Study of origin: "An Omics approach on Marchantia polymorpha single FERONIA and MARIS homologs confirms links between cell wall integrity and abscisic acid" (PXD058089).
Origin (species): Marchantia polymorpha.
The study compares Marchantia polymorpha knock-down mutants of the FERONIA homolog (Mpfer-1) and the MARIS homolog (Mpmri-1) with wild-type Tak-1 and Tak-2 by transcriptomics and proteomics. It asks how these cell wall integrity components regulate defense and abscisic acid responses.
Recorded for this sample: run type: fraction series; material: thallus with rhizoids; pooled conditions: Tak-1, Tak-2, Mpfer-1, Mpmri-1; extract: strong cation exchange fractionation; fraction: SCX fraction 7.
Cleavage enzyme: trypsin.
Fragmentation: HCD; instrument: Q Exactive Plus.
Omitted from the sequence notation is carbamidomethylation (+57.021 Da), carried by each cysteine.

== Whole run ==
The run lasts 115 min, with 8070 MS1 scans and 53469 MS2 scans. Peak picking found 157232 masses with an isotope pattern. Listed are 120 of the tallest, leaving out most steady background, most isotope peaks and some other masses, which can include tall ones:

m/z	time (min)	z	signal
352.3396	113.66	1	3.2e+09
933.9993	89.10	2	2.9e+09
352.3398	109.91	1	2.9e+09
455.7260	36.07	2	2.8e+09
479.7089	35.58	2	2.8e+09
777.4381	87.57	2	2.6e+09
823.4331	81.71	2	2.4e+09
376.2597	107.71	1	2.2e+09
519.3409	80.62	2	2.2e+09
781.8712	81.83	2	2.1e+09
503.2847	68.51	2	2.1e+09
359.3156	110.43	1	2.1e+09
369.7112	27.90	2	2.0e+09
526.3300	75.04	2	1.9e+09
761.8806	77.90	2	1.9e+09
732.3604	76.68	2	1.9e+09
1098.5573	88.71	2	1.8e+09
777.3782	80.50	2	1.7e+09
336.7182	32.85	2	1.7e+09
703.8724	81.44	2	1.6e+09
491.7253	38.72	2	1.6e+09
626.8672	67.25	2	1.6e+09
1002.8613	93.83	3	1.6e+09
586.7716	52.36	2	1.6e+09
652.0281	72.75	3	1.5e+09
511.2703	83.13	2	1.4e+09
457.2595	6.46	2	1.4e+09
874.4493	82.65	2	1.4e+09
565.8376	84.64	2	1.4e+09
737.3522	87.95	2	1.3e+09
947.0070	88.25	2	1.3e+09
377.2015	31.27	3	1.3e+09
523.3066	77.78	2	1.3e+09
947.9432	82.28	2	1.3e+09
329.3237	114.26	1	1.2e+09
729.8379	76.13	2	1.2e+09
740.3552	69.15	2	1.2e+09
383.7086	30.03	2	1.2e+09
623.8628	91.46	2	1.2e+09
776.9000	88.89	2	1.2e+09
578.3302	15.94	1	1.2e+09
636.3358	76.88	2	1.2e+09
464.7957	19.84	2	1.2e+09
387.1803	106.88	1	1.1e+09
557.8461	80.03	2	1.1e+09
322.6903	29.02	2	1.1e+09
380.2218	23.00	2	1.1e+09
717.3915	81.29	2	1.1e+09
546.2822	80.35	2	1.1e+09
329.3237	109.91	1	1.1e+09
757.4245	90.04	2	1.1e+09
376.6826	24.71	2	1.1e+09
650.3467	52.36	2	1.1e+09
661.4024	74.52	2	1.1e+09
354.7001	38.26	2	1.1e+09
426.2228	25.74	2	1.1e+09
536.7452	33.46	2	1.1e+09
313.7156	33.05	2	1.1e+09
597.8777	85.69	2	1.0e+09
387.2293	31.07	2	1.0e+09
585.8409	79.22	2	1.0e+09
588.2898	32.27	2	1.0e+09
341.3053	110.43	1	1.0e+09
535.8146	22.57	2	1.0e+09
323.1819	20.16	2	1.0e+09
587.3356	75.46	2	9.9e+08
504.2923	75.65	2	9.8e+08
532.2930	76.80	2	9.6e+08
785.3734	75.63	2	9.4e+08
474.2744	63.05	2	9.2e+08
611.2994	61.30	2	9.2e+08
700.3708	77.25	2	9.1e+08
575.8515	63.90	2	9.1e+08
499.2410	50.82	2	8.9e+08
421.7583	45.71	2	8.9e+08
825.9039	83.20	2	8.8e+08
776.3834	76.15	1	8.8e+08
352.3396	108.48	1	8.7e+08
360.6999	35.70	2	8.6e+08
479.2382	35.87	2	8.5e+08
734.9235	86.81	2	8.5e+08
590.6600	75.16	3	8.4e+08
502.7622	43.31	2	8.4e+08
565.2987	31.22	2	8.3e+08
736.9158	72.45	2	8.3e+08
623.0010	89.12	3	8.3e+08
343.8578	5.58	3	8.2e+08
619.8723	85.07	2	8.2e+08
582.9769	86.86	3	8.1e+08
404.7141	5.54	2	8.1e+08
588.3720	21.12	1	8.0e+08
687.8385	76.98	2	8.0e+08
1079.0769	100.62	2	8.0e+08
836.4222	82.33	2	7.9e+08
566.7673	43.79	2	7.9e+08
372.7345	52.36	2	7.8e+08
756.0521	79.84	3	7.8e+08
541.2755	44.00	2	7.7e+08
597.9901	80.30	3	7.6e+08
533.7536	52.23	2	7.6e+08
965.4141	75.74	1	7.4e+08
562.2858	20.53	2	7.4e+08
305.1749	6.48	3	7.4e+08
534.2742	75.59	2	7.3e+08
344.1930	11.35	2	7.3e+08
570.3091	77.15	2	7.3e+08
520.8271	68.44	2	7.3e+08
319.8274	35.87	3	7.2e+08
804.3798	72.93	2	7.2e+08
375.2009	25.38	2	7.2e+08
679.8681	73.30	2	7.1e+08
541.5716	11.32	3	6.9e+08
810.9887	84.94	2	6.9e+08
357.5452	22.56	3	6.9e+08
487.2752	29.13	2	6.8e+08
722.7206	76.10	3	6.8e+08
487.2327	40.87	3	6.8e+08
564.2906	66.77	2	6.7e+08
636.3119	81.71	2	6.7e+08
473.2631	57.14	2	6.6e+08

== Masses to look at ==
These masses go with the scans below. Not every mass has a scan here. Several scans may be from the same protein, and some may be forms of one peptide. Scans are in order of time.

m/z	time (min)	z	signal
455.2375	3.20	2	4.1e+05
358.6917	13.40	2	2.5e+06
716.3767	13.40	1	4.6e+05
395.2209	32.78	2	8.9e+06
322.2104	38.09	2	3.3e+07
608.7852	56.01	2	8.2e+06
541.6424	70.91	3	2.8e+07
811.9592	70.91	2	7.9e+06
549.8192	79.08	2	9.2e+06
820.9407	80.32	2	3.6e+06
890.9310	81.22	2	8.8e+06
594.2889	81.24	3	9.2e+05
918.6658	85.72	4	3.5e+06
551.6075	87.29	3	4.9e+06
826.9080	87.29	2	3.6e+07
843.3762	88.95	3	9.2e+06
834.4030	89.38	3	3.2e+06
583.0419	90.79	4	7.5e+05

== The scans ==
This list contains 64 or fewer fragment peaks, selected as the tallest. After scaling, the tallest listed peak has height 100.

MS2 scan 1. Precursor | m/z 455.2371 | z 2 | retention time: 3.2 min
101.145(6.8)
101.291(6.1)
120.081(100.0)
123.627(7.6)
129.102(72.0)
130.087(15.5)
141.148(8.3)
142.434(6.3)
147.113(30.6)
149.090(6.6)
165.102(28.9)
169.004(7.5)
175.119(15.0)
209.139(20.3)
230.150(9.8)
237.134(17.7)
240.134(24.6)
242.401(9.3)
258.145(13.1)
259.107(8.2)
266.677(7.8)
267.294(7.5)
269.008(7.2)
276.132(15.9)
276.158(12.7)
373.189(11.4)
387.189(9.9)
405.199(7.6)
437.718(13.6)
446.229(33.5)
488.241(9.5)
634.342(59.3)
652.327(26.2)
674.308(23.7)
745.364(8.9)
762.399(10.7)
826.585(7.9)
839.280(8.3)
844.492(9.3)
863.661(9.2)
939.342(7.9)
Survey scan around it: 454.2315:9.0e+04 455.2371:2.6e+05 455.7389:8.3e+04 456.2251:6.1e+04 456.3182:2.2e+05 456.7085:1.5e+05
Ion assignments:
  147.113 y_1 +K
  276.158 y_2 +E
  405.199 y_3 +E
  634.342 y_5 +TK
  762.399 y_6 +Q
  276.132 b_2 +FQ
  129.102 y_1-H2O
  130.087 y_1-NH3
  258.145 y_2-H2O
  387.189 y_3-H2O
  373.189 y_6-NH3²⁺
  259.107 b_2-NH3
  446.229 parent-H2O²⁺
  230.150 int(TK)
  120.081 Imm-F
Interpretation: FQTKEEK
Estimated probability: 0.95
From: Ribosomal protein L3 (AXG93_461s1200, A0A176VDP4)

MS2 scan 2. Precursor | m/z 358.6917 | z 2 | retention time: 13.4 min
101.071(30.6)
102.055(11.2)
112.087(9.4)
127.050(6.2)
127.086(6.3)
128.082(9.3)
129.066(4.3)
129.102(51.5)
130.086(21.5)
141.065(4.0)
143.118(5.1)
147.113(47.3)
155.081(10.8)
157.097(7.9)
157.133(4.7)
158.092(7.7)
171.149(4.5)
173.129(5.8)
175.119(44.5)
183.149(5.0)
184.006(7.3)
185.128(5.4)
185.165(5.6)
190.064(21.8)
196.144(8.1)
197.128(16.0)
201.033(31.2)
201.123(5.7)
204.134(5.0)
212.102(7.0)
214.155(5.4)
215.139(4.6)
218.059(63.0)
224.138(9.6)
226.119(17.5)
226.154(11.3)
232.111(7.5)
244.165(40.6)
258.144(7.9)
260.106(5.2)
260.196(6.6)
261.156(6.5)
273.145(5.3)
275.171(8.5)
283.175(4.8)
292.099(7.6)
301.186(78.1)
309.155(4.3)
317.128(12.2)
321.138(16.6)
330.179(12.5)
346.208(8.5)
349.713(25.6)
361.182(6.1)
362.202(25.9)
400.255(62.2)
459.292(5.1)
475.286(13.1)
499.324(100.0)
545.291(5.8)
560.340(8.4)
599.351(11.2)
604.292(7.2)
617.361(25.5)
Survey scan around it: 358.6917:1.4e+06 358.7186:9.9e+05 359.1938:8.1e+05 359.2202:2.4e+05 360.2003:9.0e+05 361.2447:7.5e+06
Ion assignments:
  147.113 y_1 +K
  244.165 y_2 +P
  301.186 y_3 +G
  400.255 y_4 +V
  499.324 y_5 +V
  330.179 y_6²⁺ +C
  218.059 b_2 +GC
  317.128 b_3 +V
  129.102 y_1-H2O
  130.086 y_1-NH3
  226.154 y_2-H2O
  283.175 y_3-H2O
  190.064 a_2
  127.086 int(GP-CO)
  155.081 int(GP)
  157.097 int(VG)
  232.111 int(CV-CO)
  260.106 int(CV)
Interpretation: GCVVGPK
Estimated probability: 0.99
From: Ribosomal protein L3 (AXG93_461s1200, A0A176VDP4)

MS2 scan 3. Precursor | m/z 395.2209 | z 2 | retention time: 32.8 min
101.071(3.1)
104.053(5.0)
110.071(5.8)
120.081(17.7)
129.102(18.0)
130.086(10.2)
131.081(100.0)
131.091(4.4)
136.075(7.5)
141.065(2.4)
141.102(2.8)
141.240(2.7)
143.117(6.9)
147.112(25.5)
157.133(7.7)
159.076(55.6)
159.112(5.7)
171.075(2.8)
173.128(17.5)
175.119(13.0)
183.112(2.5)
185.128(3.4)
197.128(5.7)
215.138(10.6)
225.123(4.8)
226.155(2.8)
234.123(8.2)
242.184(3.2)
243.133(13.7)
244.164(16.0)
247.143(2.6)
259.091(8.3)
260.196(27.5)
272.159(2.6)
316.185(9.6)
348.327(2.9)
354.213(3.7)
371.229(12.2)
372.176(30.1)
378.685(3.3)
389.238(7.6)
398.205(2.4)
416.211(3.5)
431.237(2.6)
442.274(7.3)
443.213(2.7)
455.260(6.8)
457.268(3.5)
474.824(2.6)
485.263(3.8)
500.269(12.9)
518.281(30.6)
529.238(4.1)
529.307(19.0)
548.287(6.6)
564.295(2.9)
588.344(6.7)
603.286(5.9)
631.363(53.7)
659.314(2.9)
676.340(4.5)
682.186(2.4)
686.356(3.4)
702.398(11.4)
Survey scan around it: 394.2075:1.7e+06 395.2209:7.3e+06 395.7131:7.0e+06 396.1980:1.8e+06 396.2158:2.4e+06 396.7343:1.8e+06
Ion assignments:
  147.112 y_1 +K
  260.196 y_2 +I
  389.238 y_3 +E
  518.281 y_4 +E
  631.363 y_5 +L
  316.185 y_5²⁺
  702.398 y_6 +A
  159.076 b_2 +SA
  272.159 b_3 +L
  129.102 y_1-H2O
  130.086 y_1-NH3
  242.184 y_2-H2O
  371.229 y_3-H2O
  500.269 y_4-H2O
  141.065 b_2-H2O
  131.081 a_2
  244.164 a_3
  157.133 int(AL-CO)
  185.128 int(AL)
  215.138 int(LE-CO)
  225.123 int(LE-H2O)
  243.133 int(LE)
  259.091 int(EE)
  372.176 int(LEE)
  443.213 int(ALEE)
Interpretation: SALEEIK
Estimated probability: 0.98
From: Ribosomal protein L3 (AXG93_461s1200, A0A176VDP4)

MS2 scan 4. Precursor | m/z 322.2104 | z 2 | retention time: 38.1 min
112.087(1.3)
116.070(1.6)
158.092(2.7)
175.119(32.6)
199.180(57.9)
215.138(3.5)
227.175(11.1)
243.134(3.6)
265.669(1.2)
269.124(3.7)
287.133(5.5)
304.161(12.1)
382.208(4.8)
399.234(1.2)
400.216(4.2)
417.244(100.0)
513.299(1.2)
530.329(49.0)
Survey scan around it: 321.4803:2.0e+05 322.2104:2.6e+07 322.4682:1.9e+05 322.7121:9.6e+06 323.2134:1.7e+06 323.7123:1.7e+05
Ion assignments:
  417.244 y_5
  530.329 y_6 +I
  265.669 y_6²⁺
  227.175 b_2 +LI
  400.216 y_5-NH3
  513.299 y_6-NH3
  199.180 a_2
Interpretation: LIAAAGK
Estimated probability: 0.75
From: Uncharacterized protein (AXG93_857s1040, A0A176WDT0), if the peptide is right

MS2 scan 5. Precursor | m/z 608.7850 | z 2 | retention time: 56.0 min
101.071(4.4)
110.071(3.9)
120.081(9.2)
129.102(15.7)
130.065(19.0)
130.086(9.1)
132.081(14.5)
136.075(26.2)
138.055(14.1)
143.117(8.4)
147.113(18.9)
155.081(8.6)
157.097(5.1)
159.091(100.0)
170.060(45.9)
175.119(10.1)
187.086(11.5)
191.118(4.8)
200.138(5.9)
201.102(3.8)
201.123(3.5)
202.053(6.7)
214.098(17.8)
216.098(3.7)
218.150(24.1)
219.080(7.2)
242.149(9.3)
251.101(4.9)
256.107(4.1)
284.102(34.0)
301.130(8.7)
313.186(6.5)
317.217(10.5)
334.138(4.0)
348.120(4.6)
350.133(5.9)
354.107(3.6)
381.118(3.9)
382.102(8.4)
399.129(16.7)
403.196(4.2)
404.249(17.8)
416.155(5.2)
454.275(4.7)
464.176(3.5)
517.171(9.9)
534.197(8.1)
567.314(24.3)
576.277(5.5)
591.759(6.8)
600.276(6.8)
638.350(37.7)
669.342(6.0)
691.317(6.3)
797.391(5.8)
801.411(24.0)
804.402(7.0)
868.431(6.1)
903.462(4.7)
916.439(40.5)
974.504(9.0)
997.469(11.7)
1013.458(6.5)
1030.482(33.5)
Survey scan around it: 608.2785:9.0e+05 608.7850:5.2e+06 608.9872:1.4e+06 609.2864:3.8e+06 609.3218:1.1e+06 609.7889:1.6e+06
Ion assignments:
  147.113 y_1 +K
  218.150 y_2 +A
  317.217 y_3 +V
  404.249 y_4 +S
  567.314 y_5 +Y
  638.350 y_6 +A
  801.411 y_7 +Y
  916.439 y_8 +D
  1030.482 y_9 +N
  301.130 b_2 +WN
  416.155 b_3 +D
  129.102 y_1-H2O
  130.086 y_1-NH3
  200.138 y_2-H2O
  201.123 y_2-NH3
  1013.458 y_9-NH3
  284.102 b_2-NH3
  399.129 b_3-NH3
  600.276 parent-NH3²⁺
  251.101 int(YS)
  350.133 int(DYA)
  464.176 int(NDYA)
  136.075 Imm-Y
  159.091 Imm-W
Interpretation: WNDYAYSVAK
Estimated probability: 0.99
From: L-ascorbate oxidase (Mp_5g07740, A0AAF6BG05)

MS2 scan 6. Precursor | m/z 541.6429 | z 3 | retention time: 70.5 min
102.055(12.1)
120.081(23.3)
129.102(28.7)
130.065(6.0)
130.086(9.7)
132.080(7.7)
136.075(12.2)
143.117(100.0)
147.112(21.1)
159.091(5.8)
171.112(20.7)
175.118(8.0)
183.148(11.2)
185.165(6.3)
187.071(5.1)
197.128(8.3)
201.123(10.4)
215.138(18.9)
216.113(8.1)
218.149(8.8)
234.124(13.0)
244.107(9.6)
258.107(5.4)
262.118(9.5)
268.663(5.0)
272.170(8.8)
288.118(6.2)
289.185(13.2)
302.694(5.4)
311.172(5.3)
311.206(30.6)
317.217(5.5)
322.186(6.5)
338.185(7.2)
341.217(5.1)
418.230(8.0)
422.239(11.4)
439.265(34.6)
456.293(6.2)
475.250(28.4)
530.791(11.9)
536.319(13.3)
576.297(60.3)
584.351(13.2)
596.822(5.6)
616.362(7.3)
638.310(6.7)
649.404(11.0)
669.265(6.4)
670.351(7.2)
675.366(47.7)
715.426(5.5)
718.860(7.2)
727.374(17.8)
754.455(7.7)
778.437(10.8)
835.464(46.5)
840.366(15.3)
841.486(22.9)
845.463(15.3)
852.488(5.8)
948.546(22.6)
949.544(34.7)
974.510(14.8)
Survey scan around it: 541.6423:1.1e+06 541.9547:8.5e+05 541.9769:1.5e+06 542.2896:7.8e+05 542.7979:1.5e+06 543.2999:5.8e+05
Ion assignments:
  147.112 y_1 +K
  218.149 y_2 +A
  289.185 y_3 +A
  418.230 y_4 +E
  475.250 y_5 +G
  576.297 y_6 +T
  675.366 y_7 +V
  338.185 y_7²⁺
  845.463 y_9 +GI
  974.510 y_10 +E
  439.265 b_4
  536.319 b_5 +P
  268.663 b_5²⁺
  649.404 b_6 +I
  778.437 b_7 +E
  835.464 b_8 +G
  948.546 b_9 +I
  129.102 y_1-H2O
  130.086 y_1-NH3
  201.123 y_2-NH3
  422.239 b_4-NH3
  143.117 int(GI-CO)
  171.112 int(GI)
  187.071 int(EG)
  197.128 int(PV)
  258.107 int(GEA)
  288.118 int(TGE)
  311.172 int(PVN)
  102.055 Imm-E
Interpretation: KPVNPIEGIVTGEAAK
Estimated probability: 0.99
From: spermidine synthase (Mp_6g18590, A0AAF6BTH3)

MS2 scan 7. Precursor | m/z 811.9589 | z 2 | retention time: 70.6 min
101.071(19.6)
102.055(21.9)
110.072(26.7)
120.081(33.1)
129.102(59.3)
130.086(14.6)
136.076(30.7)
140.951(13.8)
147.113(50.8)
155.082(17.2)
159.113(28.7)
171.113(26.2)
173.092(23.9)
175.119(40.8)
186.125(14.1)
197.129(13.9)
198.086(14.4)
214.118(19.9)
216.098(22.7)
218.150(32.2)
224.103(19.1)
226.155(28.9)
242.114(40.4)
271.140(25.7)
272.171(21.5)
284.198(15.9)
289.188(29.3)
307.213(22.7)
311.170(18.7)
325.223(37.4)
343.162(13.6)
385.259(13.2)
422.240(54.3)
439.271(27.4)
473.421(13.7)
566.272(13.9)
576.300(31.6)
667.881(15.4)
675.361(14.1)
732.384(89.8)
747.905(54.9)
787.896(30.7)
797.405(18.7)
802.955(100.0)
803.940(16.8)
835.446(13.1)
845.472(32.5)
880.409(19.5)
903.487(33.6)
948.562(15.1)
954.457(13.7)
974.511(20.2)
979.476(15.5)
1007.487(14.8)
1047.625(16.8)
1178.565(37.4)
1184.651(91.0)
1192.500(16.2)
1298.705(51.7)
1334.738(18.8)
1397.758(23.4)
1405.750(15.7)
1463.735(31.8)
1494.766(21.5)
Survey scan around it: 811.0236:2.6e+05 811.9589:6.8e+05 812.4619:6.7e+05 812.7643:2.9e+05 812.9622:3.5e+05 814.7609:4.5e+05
Same neutral mass as scan 6, in a different charge state and at about the same time. Shared peaks include that scan's b_9, y_1, y_2, y_3, y_6, y_7, y_9 and y_10.
Ion assignments:
  147.113 y_1 +K
  218.150 y_2 +A
  289.188 y_3 +A
  576.300 y_6 +TGE
  675.361 y_7 +V
  845.472 y_9 +GI
  974.511 y_10 +E
  1184.651 y_12 +PI
  1298.705 y_13 +N
  1397.758 y_14 +V
  747.905 y_15²⁺ +P
  226.155 b_2 +KP
  325.223 b_3 +V
  439.271 b_4 +N
  948.562 b_9
  1047.625 b_10 +V
  1334.738 b_13 +TGE
  667.881 b_13²⁺
  1405.750 b_14 +A
  129.102 y_1-H2O
  130.086 y_1-NH3
  307.213 b_3-H2O
  422.240 b_4-NH3
  802.955 parent-H2O²⁺
  171.113 int(GI)
  186.125 int(VN-CO)
  197.129 int(PV)
  214.118 int(VN)
  311.170 int(PVN)
  102.055 Imm-E
Interpretation: KPVNPIEGIVTGEAAK
Estimated probability: 0.99
From: spermidine synthase (Mp_6g18590, A0AAF6BTH3)

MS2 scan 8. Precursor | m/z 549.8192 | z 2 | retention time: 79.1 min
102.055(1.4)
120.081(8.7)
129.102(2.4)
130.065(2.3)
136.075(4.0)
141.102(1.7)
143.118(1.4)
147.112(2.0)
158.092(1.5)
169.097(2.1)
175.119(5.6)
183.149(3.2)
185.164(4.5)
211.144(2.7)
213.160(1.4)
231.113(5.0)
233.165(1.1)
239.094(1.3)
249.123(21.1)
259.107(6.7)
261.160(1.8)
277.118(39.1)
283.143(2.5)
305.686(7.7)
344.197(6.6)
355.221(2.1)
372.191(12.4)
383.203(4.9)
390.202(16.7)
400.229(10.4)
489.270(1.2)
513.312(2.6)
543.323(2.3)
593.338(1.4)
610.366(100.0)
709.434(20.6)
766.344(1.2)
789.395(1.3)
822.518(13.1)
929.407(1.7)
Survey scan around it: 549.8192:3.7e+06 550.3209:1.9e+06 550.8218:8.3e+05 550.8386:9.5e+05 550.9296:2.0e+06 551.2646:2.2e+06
Ion assignments:
  175.119 y_1 +R
  400.229 y_3 +PQ
  513.312 y_4 +L
  610.366 y_5 +P
  305.686 y_5²⁺
  709.434 y_6 +V
  355.221 y_6²⁺
  822.518 y_7 +I
  277.118 b_2 +EF
  390.202 b_3 +I
  489.270 b_4 +V
  158.092 y_1-NH3
  383.203 y_3-NH3
  593.338 y_5-NH3
  259.107 b_2-H2O
  372.191 b_3-H2O
  102.055 a_1
  249.123 a_2
  183.149 int(PL-CO)
  185.164 int(IV-CO)
  211.144 int(PL)
  213.160 int(IV)
  233.165 int(FI-CO)
  261.160 int(FI)
  120.081 Imm-F
Interpretation: EFIVPLPQR
Estimated probability: 0.99
From: L-ascorbate oxidase (Mp_5g07740, A0AAF6BG05)

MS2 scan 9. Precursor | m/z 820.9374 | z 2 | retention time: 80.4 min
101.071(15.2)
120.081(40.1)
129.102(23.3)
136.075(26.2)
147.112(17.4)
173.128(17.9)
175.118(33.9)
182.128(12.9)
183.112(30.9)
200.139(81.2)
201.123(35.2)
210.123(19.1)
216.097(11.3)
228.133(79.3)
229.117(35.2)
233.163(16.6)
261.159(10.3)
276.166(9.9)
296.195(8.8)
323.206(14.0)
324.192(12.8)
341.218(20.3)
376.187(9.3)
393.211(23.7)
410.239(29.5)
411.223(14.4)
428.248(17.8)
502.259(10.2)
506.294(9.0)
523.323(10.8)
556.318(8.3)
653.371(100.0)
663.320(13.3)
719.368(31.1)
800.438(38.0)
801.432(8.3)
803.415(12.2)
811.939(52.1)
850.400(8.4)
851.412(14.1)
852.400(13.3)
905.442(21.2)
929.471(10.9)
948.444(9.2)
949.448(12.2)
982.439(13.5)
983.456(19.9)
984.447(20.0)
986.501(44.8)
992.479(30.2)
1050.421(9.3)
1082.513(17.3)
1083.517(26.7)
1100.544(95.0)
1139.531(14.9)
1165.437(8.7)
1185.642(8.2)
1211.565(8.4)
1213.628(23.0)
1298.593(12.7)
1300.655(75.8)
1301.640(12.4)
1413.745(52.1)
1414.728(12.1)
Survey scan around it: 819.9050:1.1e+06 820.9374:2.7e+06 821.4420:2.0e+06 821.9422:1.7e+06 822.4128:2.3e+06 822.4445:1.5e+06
Ion assignments:
  175.118 y_1 +R
  556.318 y_5
  653.371 y_6 +P
  800.438 y_7 +F
  986.501 y_9 +GE
  1100.544 y_10 +N
  1213.628 y_11 +I
  1300.655 y_12 +S
  1413.745 y_13 +I
  228.133 b_2 +QV
  341.218 b_3 +I
  428.248 b_4 +S
  1083.517 y_10-NH3
  210.123 b_2-H2O
  323.206 b_3-H2O
  324.192 b_3-NH3
  410.239 b_4-H2O
  411.223 b_4-NH3
  523.323 b_5-H2O
  101.071 a_1
  200.139 a_2
  811.939 parent-H2O²⁺
  173.128 int(IS-CO)
  183.112 int(IS-H2O)
  201.123 int(IS)
  120.081 Imm-F
Interpretation: QVISINGEFPGPNIR
Estimated probability: 0.90
From: L-ascorbate oxidase (Mp_5g07740, A0AAF6BG05)

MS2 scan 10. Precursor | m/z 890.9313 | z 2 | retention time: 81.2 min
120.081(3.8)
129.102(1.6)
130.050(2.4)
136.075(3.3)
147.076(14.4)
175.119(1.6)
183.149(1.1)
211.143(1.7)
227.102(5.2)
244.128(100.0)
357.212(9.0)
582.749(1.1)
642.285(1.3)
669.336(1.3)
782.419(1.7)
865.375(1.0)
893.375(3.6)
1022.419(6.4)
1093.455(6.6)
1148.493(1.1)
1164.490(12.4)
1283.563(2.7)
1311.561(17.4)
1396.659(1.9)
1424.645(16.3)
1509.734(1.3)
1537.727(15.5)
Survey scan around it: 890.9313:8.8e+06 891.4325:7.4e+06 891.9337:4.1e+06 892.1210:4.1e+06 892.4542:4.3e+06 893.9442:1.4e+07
Ion assignments:
  147.076 y_1 +Q
  244.128 y_2 +P
  357.212 y_3 +L
  893.375 b_7
  1022.419 b_8 +E
  1093.455 b_9 +A
  1164.490 b_10 +A
  582.749 b_10²⁺
  1311.561 b_11 +F
  1424.645 b_12 +I
  1537.727 b_13 +L
  130.050 y_1-NH3
  227.102 y_2-NH3
  865.375 a_7
  1283.563 a_11
  1509.734 a_13
  183.149 int(LP-CO)
  211.143 int(LP)
  120.081 Imm-F
  136.075 Imm-Y
Interpretation: YYNSEVHEAAFILPQ
Estimated probability: 0.99
From: spermidine synthase (Mp_6g18590, A0AAF6BTH3)

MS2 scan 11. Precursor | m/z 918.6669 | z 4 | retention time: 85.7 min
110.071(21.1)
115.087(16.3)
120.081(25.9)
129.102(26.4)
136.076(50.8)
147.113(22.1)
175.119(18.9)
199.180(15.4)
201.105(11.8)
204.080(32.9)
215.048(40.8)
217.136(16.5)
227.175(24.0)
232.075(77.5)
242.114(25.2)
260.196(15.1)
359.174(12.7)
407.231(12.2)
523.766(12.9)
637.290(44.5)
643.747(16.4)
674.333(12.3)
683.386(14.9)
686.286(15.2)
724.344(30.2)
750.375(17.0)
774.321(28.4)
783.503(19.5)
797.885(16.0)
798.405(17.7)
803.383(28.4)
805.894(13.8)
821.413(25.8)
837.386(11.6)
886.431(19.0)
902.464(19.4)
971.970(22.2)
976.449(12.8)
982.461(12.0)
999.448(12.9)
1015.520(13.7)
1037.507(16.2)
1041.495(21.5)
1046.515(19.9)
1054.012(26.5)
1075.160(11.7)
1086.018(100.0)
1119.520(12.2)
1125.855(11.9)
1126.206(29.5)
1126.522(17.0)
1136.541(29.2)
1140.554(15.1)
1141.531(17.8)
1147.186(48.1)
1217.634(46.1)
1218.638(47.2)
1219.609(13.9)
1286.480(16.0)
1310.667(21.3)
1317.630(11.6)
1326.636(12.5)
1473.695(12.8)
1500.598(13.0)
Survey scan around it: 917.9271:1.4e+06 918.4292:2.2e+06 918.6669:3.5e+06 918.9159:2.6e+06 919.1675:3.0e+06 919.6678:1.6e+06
Ion assignments:
  147.113 y_1 +K
  260.196 y_2 +I
  407.231 y_3 +M[+15.9949]
  683.386 y_5 +YL
  798.405 y_6 +D
  1041.495 y_8 +NE
  1140.554 y_9 +V
  1310.667 y_11 +GI
  805.894 y_13²⁺ +HY
  971.970 y_17²⁺
  1037.507 y_18²⁺ +M
  1086.018 y_19²⁺ +P
  724.344 y_19³⁺
  1136.541 y_20²⁺ +T
  982.461 y_26³⁺
  1075.160 y_28³⁺ +YD
  1147.186 y_30³⁺ +TD
  232.075 b_2 +AC
  1286.480 b_11
  643.747 b_11²⁺
  1500.598 b_13 +IT
  129.102 y_1-H2O
  1054.012 y_19-CH4SO²⁺
  204.080 a_2
  110.071 Imm-H
  120.081 Imm-F
  136.076 Imm-Y
Interpretation: ACTDYDTSEKDITPMGGFAHYGIVNEDYLM[+15.9949]IK at M+1
Estimated probability: 0.99
From: Ribosomal protein L3 (AXG93_461s1200, A0A176VDP4)

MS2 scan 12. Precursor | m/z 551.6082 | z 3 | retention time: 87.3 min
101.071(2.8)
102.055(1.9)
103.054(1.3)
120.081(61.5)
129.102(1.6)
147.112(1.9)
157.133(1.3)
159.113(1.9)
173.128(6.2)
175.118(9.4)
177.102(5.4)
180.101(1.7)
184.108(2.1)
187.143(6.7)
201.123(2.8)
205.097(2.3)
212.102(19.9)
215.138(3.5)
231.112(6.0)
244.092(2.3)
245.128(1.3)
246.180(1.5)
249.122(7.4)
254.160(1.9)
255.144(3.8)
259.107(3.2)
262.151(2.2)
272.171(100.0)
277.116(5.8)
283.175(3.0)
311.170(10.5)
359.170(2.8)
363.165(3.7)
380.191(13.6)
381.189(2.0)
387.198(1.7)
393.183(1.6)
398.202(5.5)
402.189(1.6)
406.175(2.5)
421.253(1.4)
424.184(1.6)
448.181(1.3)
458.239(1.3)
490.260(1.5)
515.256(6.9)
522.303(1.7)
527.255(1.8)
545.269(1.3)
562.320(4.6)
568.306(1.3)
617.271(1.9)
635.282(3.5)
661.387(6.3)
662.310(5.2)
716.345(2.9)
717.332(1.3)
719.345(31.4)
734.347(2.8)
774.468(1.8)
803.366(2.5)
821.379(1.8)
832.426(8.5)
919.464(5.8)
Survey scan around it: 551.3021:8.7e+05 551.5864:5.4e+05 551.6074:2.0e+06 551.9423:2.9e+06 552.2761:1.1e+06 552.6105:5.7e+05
Ion assignments:
  175.118 y_1 +R
  272.171 y_2 +P
  387.198 y_3 +D
  515.256 y_4 +Q
  719.345 y_6 +GF
  832.426 y_7 +I
  919.464 y_8 +S
  277.116 b_2 +EF
  424.184 b_3 +F
  635.282 b_5 +PN
  734.347 b_6 +V
  821.379 b_7 +S
  254.160 y_2-H2O
  255.144 y_2-NH3
  259.107 b_2-H2O
  406.175 b_3-H2O
  617.271 b_5-H2O
  716.345 b_6-H2O
  803.366 b_7-H2O
  102.055 a_1
  249.122 a_2
  173.128 int(SI-CO)
  177.102 int(GF-CO)
  184.108 int(PN-CO)
  201.123 int(SI)
  205.097 int(GF)
  212.102 int(PN)
  244.092 int(QD)
  245.128 int(FP)
  311.170 int(PNV)
  359.170 int(FPN)
  398.202 int(PNVS)
  448.181 int(GFQD)
  458.239 int(FPNV)
  568.306 int(PNVSIG)
  101.071 Imm-Q
  120.081 Imm-F
Interpretation: EFFPNVSIGFQDPR
Estimated probability: 0.99
From: spermidine synthase (Mp_6g18590, A0AAF6BTH3)

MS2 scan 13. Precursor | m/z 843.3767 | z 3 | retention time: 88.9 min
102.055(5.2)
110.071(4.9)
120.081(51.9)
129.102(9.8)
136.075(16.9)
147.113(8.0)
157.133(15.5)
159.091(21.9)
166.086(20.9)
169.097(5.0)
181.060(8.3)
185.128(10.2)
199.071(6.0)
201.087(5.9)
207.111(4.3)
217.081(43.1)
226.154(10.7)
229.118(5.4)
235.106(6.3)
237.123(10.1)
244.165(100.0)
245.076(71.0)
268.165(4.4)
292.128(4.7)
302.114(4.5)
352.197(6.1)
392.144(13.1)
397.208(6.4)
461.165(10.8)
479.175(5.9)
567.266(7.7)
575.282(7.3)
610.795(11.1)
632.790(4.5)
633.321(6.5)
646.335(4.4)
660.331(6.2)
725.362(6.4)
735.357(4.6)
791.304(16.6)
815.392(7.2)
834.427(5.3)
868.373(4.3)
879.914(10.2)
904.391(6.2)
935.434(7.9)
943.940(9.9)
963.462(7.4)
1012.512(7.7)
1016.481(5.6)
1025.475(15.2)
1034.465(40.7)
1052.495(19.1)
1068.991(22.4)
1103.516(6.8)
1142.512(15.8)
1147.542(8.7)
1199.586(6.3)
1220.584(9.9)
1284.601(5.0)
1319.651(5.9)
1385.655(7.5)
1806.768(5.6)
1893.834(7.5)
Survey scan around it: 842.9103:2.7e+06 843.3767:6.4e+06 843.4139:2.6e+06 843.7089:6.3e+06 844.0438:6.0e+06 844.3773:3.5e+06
Ion assignments:
  147.113 y_1 +K
  244.165 y_2 +P
  646.335 y_6
  1034.465 y_9 +PMC
  1147.542 y_10 +L
  1284.601 y_11 +H
  1385.655 y_12 +T
  815.392 y_14²⁺ +MI
  879.914 y_15²⁺ +E
  943.940 y_16²⁺ +Q
  1025.475 y_17²⁺ +Y
  1068.991 y_18²⁺ +S
  1142.512 y_19²⁺ +F
  245.076 b_2 +DE
  392.144 b_3 +F
  479.175 b_4 +S
  129.102 y_1-H2O
  226.154 y_2-H2O
  935.434 y_16-NH3²⁺
  461.165 b_4-H2O
  217.081 a_2
  207.111 int(FS-CO)
  235.106 int(FS)
  292.128 int(YQ)
  352.197 int(ITH)
  102.055 Imm-E
  110.071 Imm-H
  120.081 Imm-F
  136.075 Imm-Y
Interpretation: DEFSYQEMITHLPMCSVTDPK
Estimated probability: 0.99
From: spermidine synthase (Mp_6g18590, A0AAF6BTH3)

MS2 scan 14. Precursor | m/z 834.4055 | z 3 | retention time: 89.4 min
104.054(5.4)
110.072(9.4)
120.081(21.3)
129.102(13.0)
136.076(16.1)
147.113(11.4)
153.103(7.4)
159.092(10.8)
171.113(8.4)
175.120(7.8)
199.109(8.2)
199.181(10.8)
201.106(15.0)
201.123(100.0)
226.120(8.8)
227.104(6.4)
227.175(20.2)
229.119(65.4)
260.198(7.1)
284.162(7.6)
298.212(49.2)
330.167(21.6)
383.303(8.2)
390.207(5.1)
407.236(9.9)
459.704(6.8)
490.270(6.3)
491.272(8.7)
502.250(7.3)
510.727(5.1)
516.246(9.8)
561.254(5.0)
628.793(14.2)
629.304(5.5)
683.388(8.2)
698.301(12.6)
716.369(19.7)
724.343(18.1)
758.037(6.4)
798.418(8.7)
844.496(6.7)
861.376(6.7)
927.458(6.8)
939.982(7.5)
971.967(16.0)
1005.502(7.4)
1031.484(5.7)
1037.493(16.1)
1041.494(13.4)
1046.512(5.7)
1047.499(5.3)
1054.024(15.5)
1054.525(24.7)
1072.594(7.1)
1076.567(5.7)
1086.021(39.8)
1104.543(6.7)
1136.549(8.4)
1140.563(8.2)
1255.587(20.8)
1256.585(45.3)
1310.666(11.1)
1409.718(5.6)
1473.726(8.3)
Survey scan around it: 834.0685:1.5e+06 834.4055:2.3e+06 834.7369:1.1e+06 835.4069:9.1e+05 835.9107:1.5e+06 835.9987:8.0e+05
Ion assignments:
  147.113 y_1 +K
  260.198 y_2 +I
  407.236 y_3 +M[+15.9949]
  683.388 y_5 +YL
  798.418 y_6 +D
  927.458 y_7 +E
  1041.494 y_8 +N
  1140.563 y_9 +V
  1310.666 y_11 +GI
  1473.726 y_12 +Y
  971.967 y_17²⁺
  1037.493 y_18²⁺ +M
  1086.021 y_19²⁺ +P
  1136.549 y_20²⁺ +T
  758.037 y_20³⁺
  229.119 b_2 +DI
  330.167 b_3 +T
  1047.499 b_19²⁺
  129.102 y_1-H2O
  390.207 y_3-NH3
  1076.567 y_9-CH4SO
  939.982 y_17-CH4SO²⁺
  1005.502 y_18-CH4SO²⁺
  1054.024 y_19-CH4SO²⁺
  1104.543 y_20-CH4SO²⁺
  201.123 a_2
  171.113 int(GI)
  199.109 int(TP)
  561.254 int(PMGGFA)
  104.054 Imm-M
  110.072 Imm-H
  120.081 Imm-F
  136.076 Imm-Y
  1054.525 y_19-CH4SO²⁺ isotope
Interpretation: DITPMGGFAHYGIVNEDYLM[+15.9949]IK at M+1
Estimated probability: 0.99
From: Ribosomal protein L3 (AXG93_461s1200, A0A176VDP4)

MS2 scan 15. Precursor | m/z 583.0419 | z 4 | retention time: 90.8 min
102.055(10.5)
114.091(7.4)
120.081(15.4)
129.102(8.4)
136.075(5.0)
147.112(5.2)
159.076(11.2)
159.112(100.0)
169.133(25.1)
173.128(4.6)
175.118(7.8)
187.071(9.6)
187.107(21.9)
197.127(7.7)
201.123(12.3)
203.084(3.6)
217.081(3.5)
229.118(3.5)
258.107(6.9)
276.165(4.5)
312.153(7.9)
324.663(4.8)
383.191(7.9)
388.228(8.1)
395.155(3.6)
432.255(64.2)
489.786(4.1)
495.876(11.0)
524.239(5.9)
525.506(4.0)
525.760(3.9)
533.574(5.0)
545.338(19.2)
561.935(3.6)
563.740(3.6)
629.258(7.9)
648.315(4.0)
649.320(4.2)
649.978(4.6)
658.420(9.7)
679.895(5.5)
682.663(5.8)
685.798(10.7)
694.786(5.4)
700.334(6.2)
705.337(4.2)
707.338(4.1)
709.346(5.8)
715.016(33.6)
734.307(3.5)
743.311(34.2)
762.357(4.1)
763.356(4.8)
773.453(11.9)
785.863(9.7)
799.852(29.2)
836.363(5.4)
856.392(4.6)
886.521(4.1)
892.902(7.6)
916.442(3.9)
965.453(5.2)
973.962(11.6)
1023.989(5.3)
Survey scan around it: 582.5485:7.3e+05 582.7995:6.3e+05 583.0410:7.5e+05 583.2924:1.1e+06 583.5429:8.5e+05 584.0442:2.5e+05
Ion assignments:
  175.118 y_1 +R
  276.165 y_2 +T
  432.255 y_4 +GV
  545.338 y_5 +I
  658.420 y_6 +I
  773.453 y_7 +D
  916.442 y_16²⁺
  973.962 y_17²⁺ +D
  682.663 y_18³⁺ +V
  715.016 y_19³⁺ +P
  187.107 b_2 +SV
  836.363 b_15²⁺
  892.902 b_16²⁺ +I
  705.337 y_12-H2O²⁺
  965.453 y_17-NH3²⁺
  159.112 a_2
  159.076 int(DA-CO)
  169.133 int(VP-CO)
  173.128 int(VT-CO)
  187.071 int(DA)
  197.127 int(VP)
  201.123 int(VT)
  229.118 int(ID)
  312.153 int(PVD)
  383.191 int(PVDA)
  102.055 Imm-E
  120.081 Imm-F
Interpretation: SVPVDAVFSKDEMIDIIGVTR and a calcium ion in place of two protons (+37.947 Da), position not fixed by the fragments
Estimated probability: 0.90
From: Ribosomal protein L3 (AXG93_461s1200, A0A176VDP4)

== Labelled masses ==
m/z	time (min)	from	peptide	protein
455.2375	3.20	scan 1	FQTKEEK	Ribosomal protein L3 (A0A176VDP4)
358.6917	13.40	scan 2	GCVVGPK	Ribosomal protein L3 (A0A176VDP4)
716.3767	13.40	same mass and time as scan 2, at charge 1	GCVVGPK	Ribosomal protein L3 (A0A176VDP4)
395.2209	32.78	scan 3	SALEEIK	Ribosomal protein L3 (A0A176VDP4)
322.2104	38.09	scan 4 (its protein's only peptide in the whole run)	LIAAAGK (uncertain)	Uncharacterized protein (A0A176WDT0), if the peptide is right (rests on one peptide)
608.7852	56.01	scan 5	WNDYAYSVAK	L-ascorbate oxidase (A0AAF6BG05)
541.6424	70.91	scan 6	KPVNPIEGIVTGEAAK	spermidine synthase (A0AAF6BTH3)
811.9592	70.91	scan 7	KPVNPIEGIVTGEAAK	spermidine synthase (A0AAF6BTH3)
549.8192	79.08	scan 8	EFIVPLPQR	L-ascorbate oxidase (A0AAF6BG05)
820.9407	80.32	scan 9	QVISINGEFPGPNIR	L-ascorbate oxidase (A0AAF6BG05)
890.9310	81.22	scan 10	YYNSEVHEAAFILPQ	spermidine synthase (A0AAF6BTH3)
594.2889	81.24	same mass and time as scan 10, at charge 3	YYNSEVHEAAFILPQ	spermidine synthase (A0AAF6BTH3)
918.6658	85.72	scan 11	ACTDYDTSEKDITPMGGFAHYGIVNEDYLM[+15.9949]IK at M+1	Ribosomal protein L3 (A0A176VDP4)
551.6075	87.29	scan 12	EFFPNVSIGFQDPR	spermidine synthase (A0AAF6BTH3)
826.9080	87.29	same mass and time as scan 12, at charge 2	EFFPNVSIGFQDPR	spermidine synthase (A0AAF6BTH3)
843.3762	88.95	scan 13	DEFSYQEMITHLPMCSVTDPK	spermidine synthase (A0AAF6BTH3)
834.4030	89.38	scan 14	DITPMGGFAHYGIVNEDYLM[+15.9949]IK at M+1	Ribosomal protein L3 (A0A176VDP4)
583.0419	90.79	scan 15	SVPVDAVFSKDEMIDIIGVTR with a calcium ion in place of two protons (+37.947 Da); the site is not settled	Ribosomal protein L3 (A0A176VDP4)

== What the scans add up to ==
- Scans 1, 2, 3, 11, 14 and 15: 6 peptides of Ribosomal protein L3 (AXG93_461s1200, A0A176VDP4). These scans cover residues 205-225, 298-336, 353-359 and 374-380 of its 389 residues.
- Scans 5, 8 and 9: 3 peptides of L-ascorbate oxidase (Mp_5g07740, A0AAF6BG05). These scans cover residues 45-59, 332-341 and 350-358 of its 569 residues.
- Scans 6, 7, 10, 12 and 13: 4 peptides of spermidine synthase (Mp_6g18590, A0AAF6BTH3). These scans cover residues 148-168, 208-221, 338-353 and 359-373 of its 385 residues.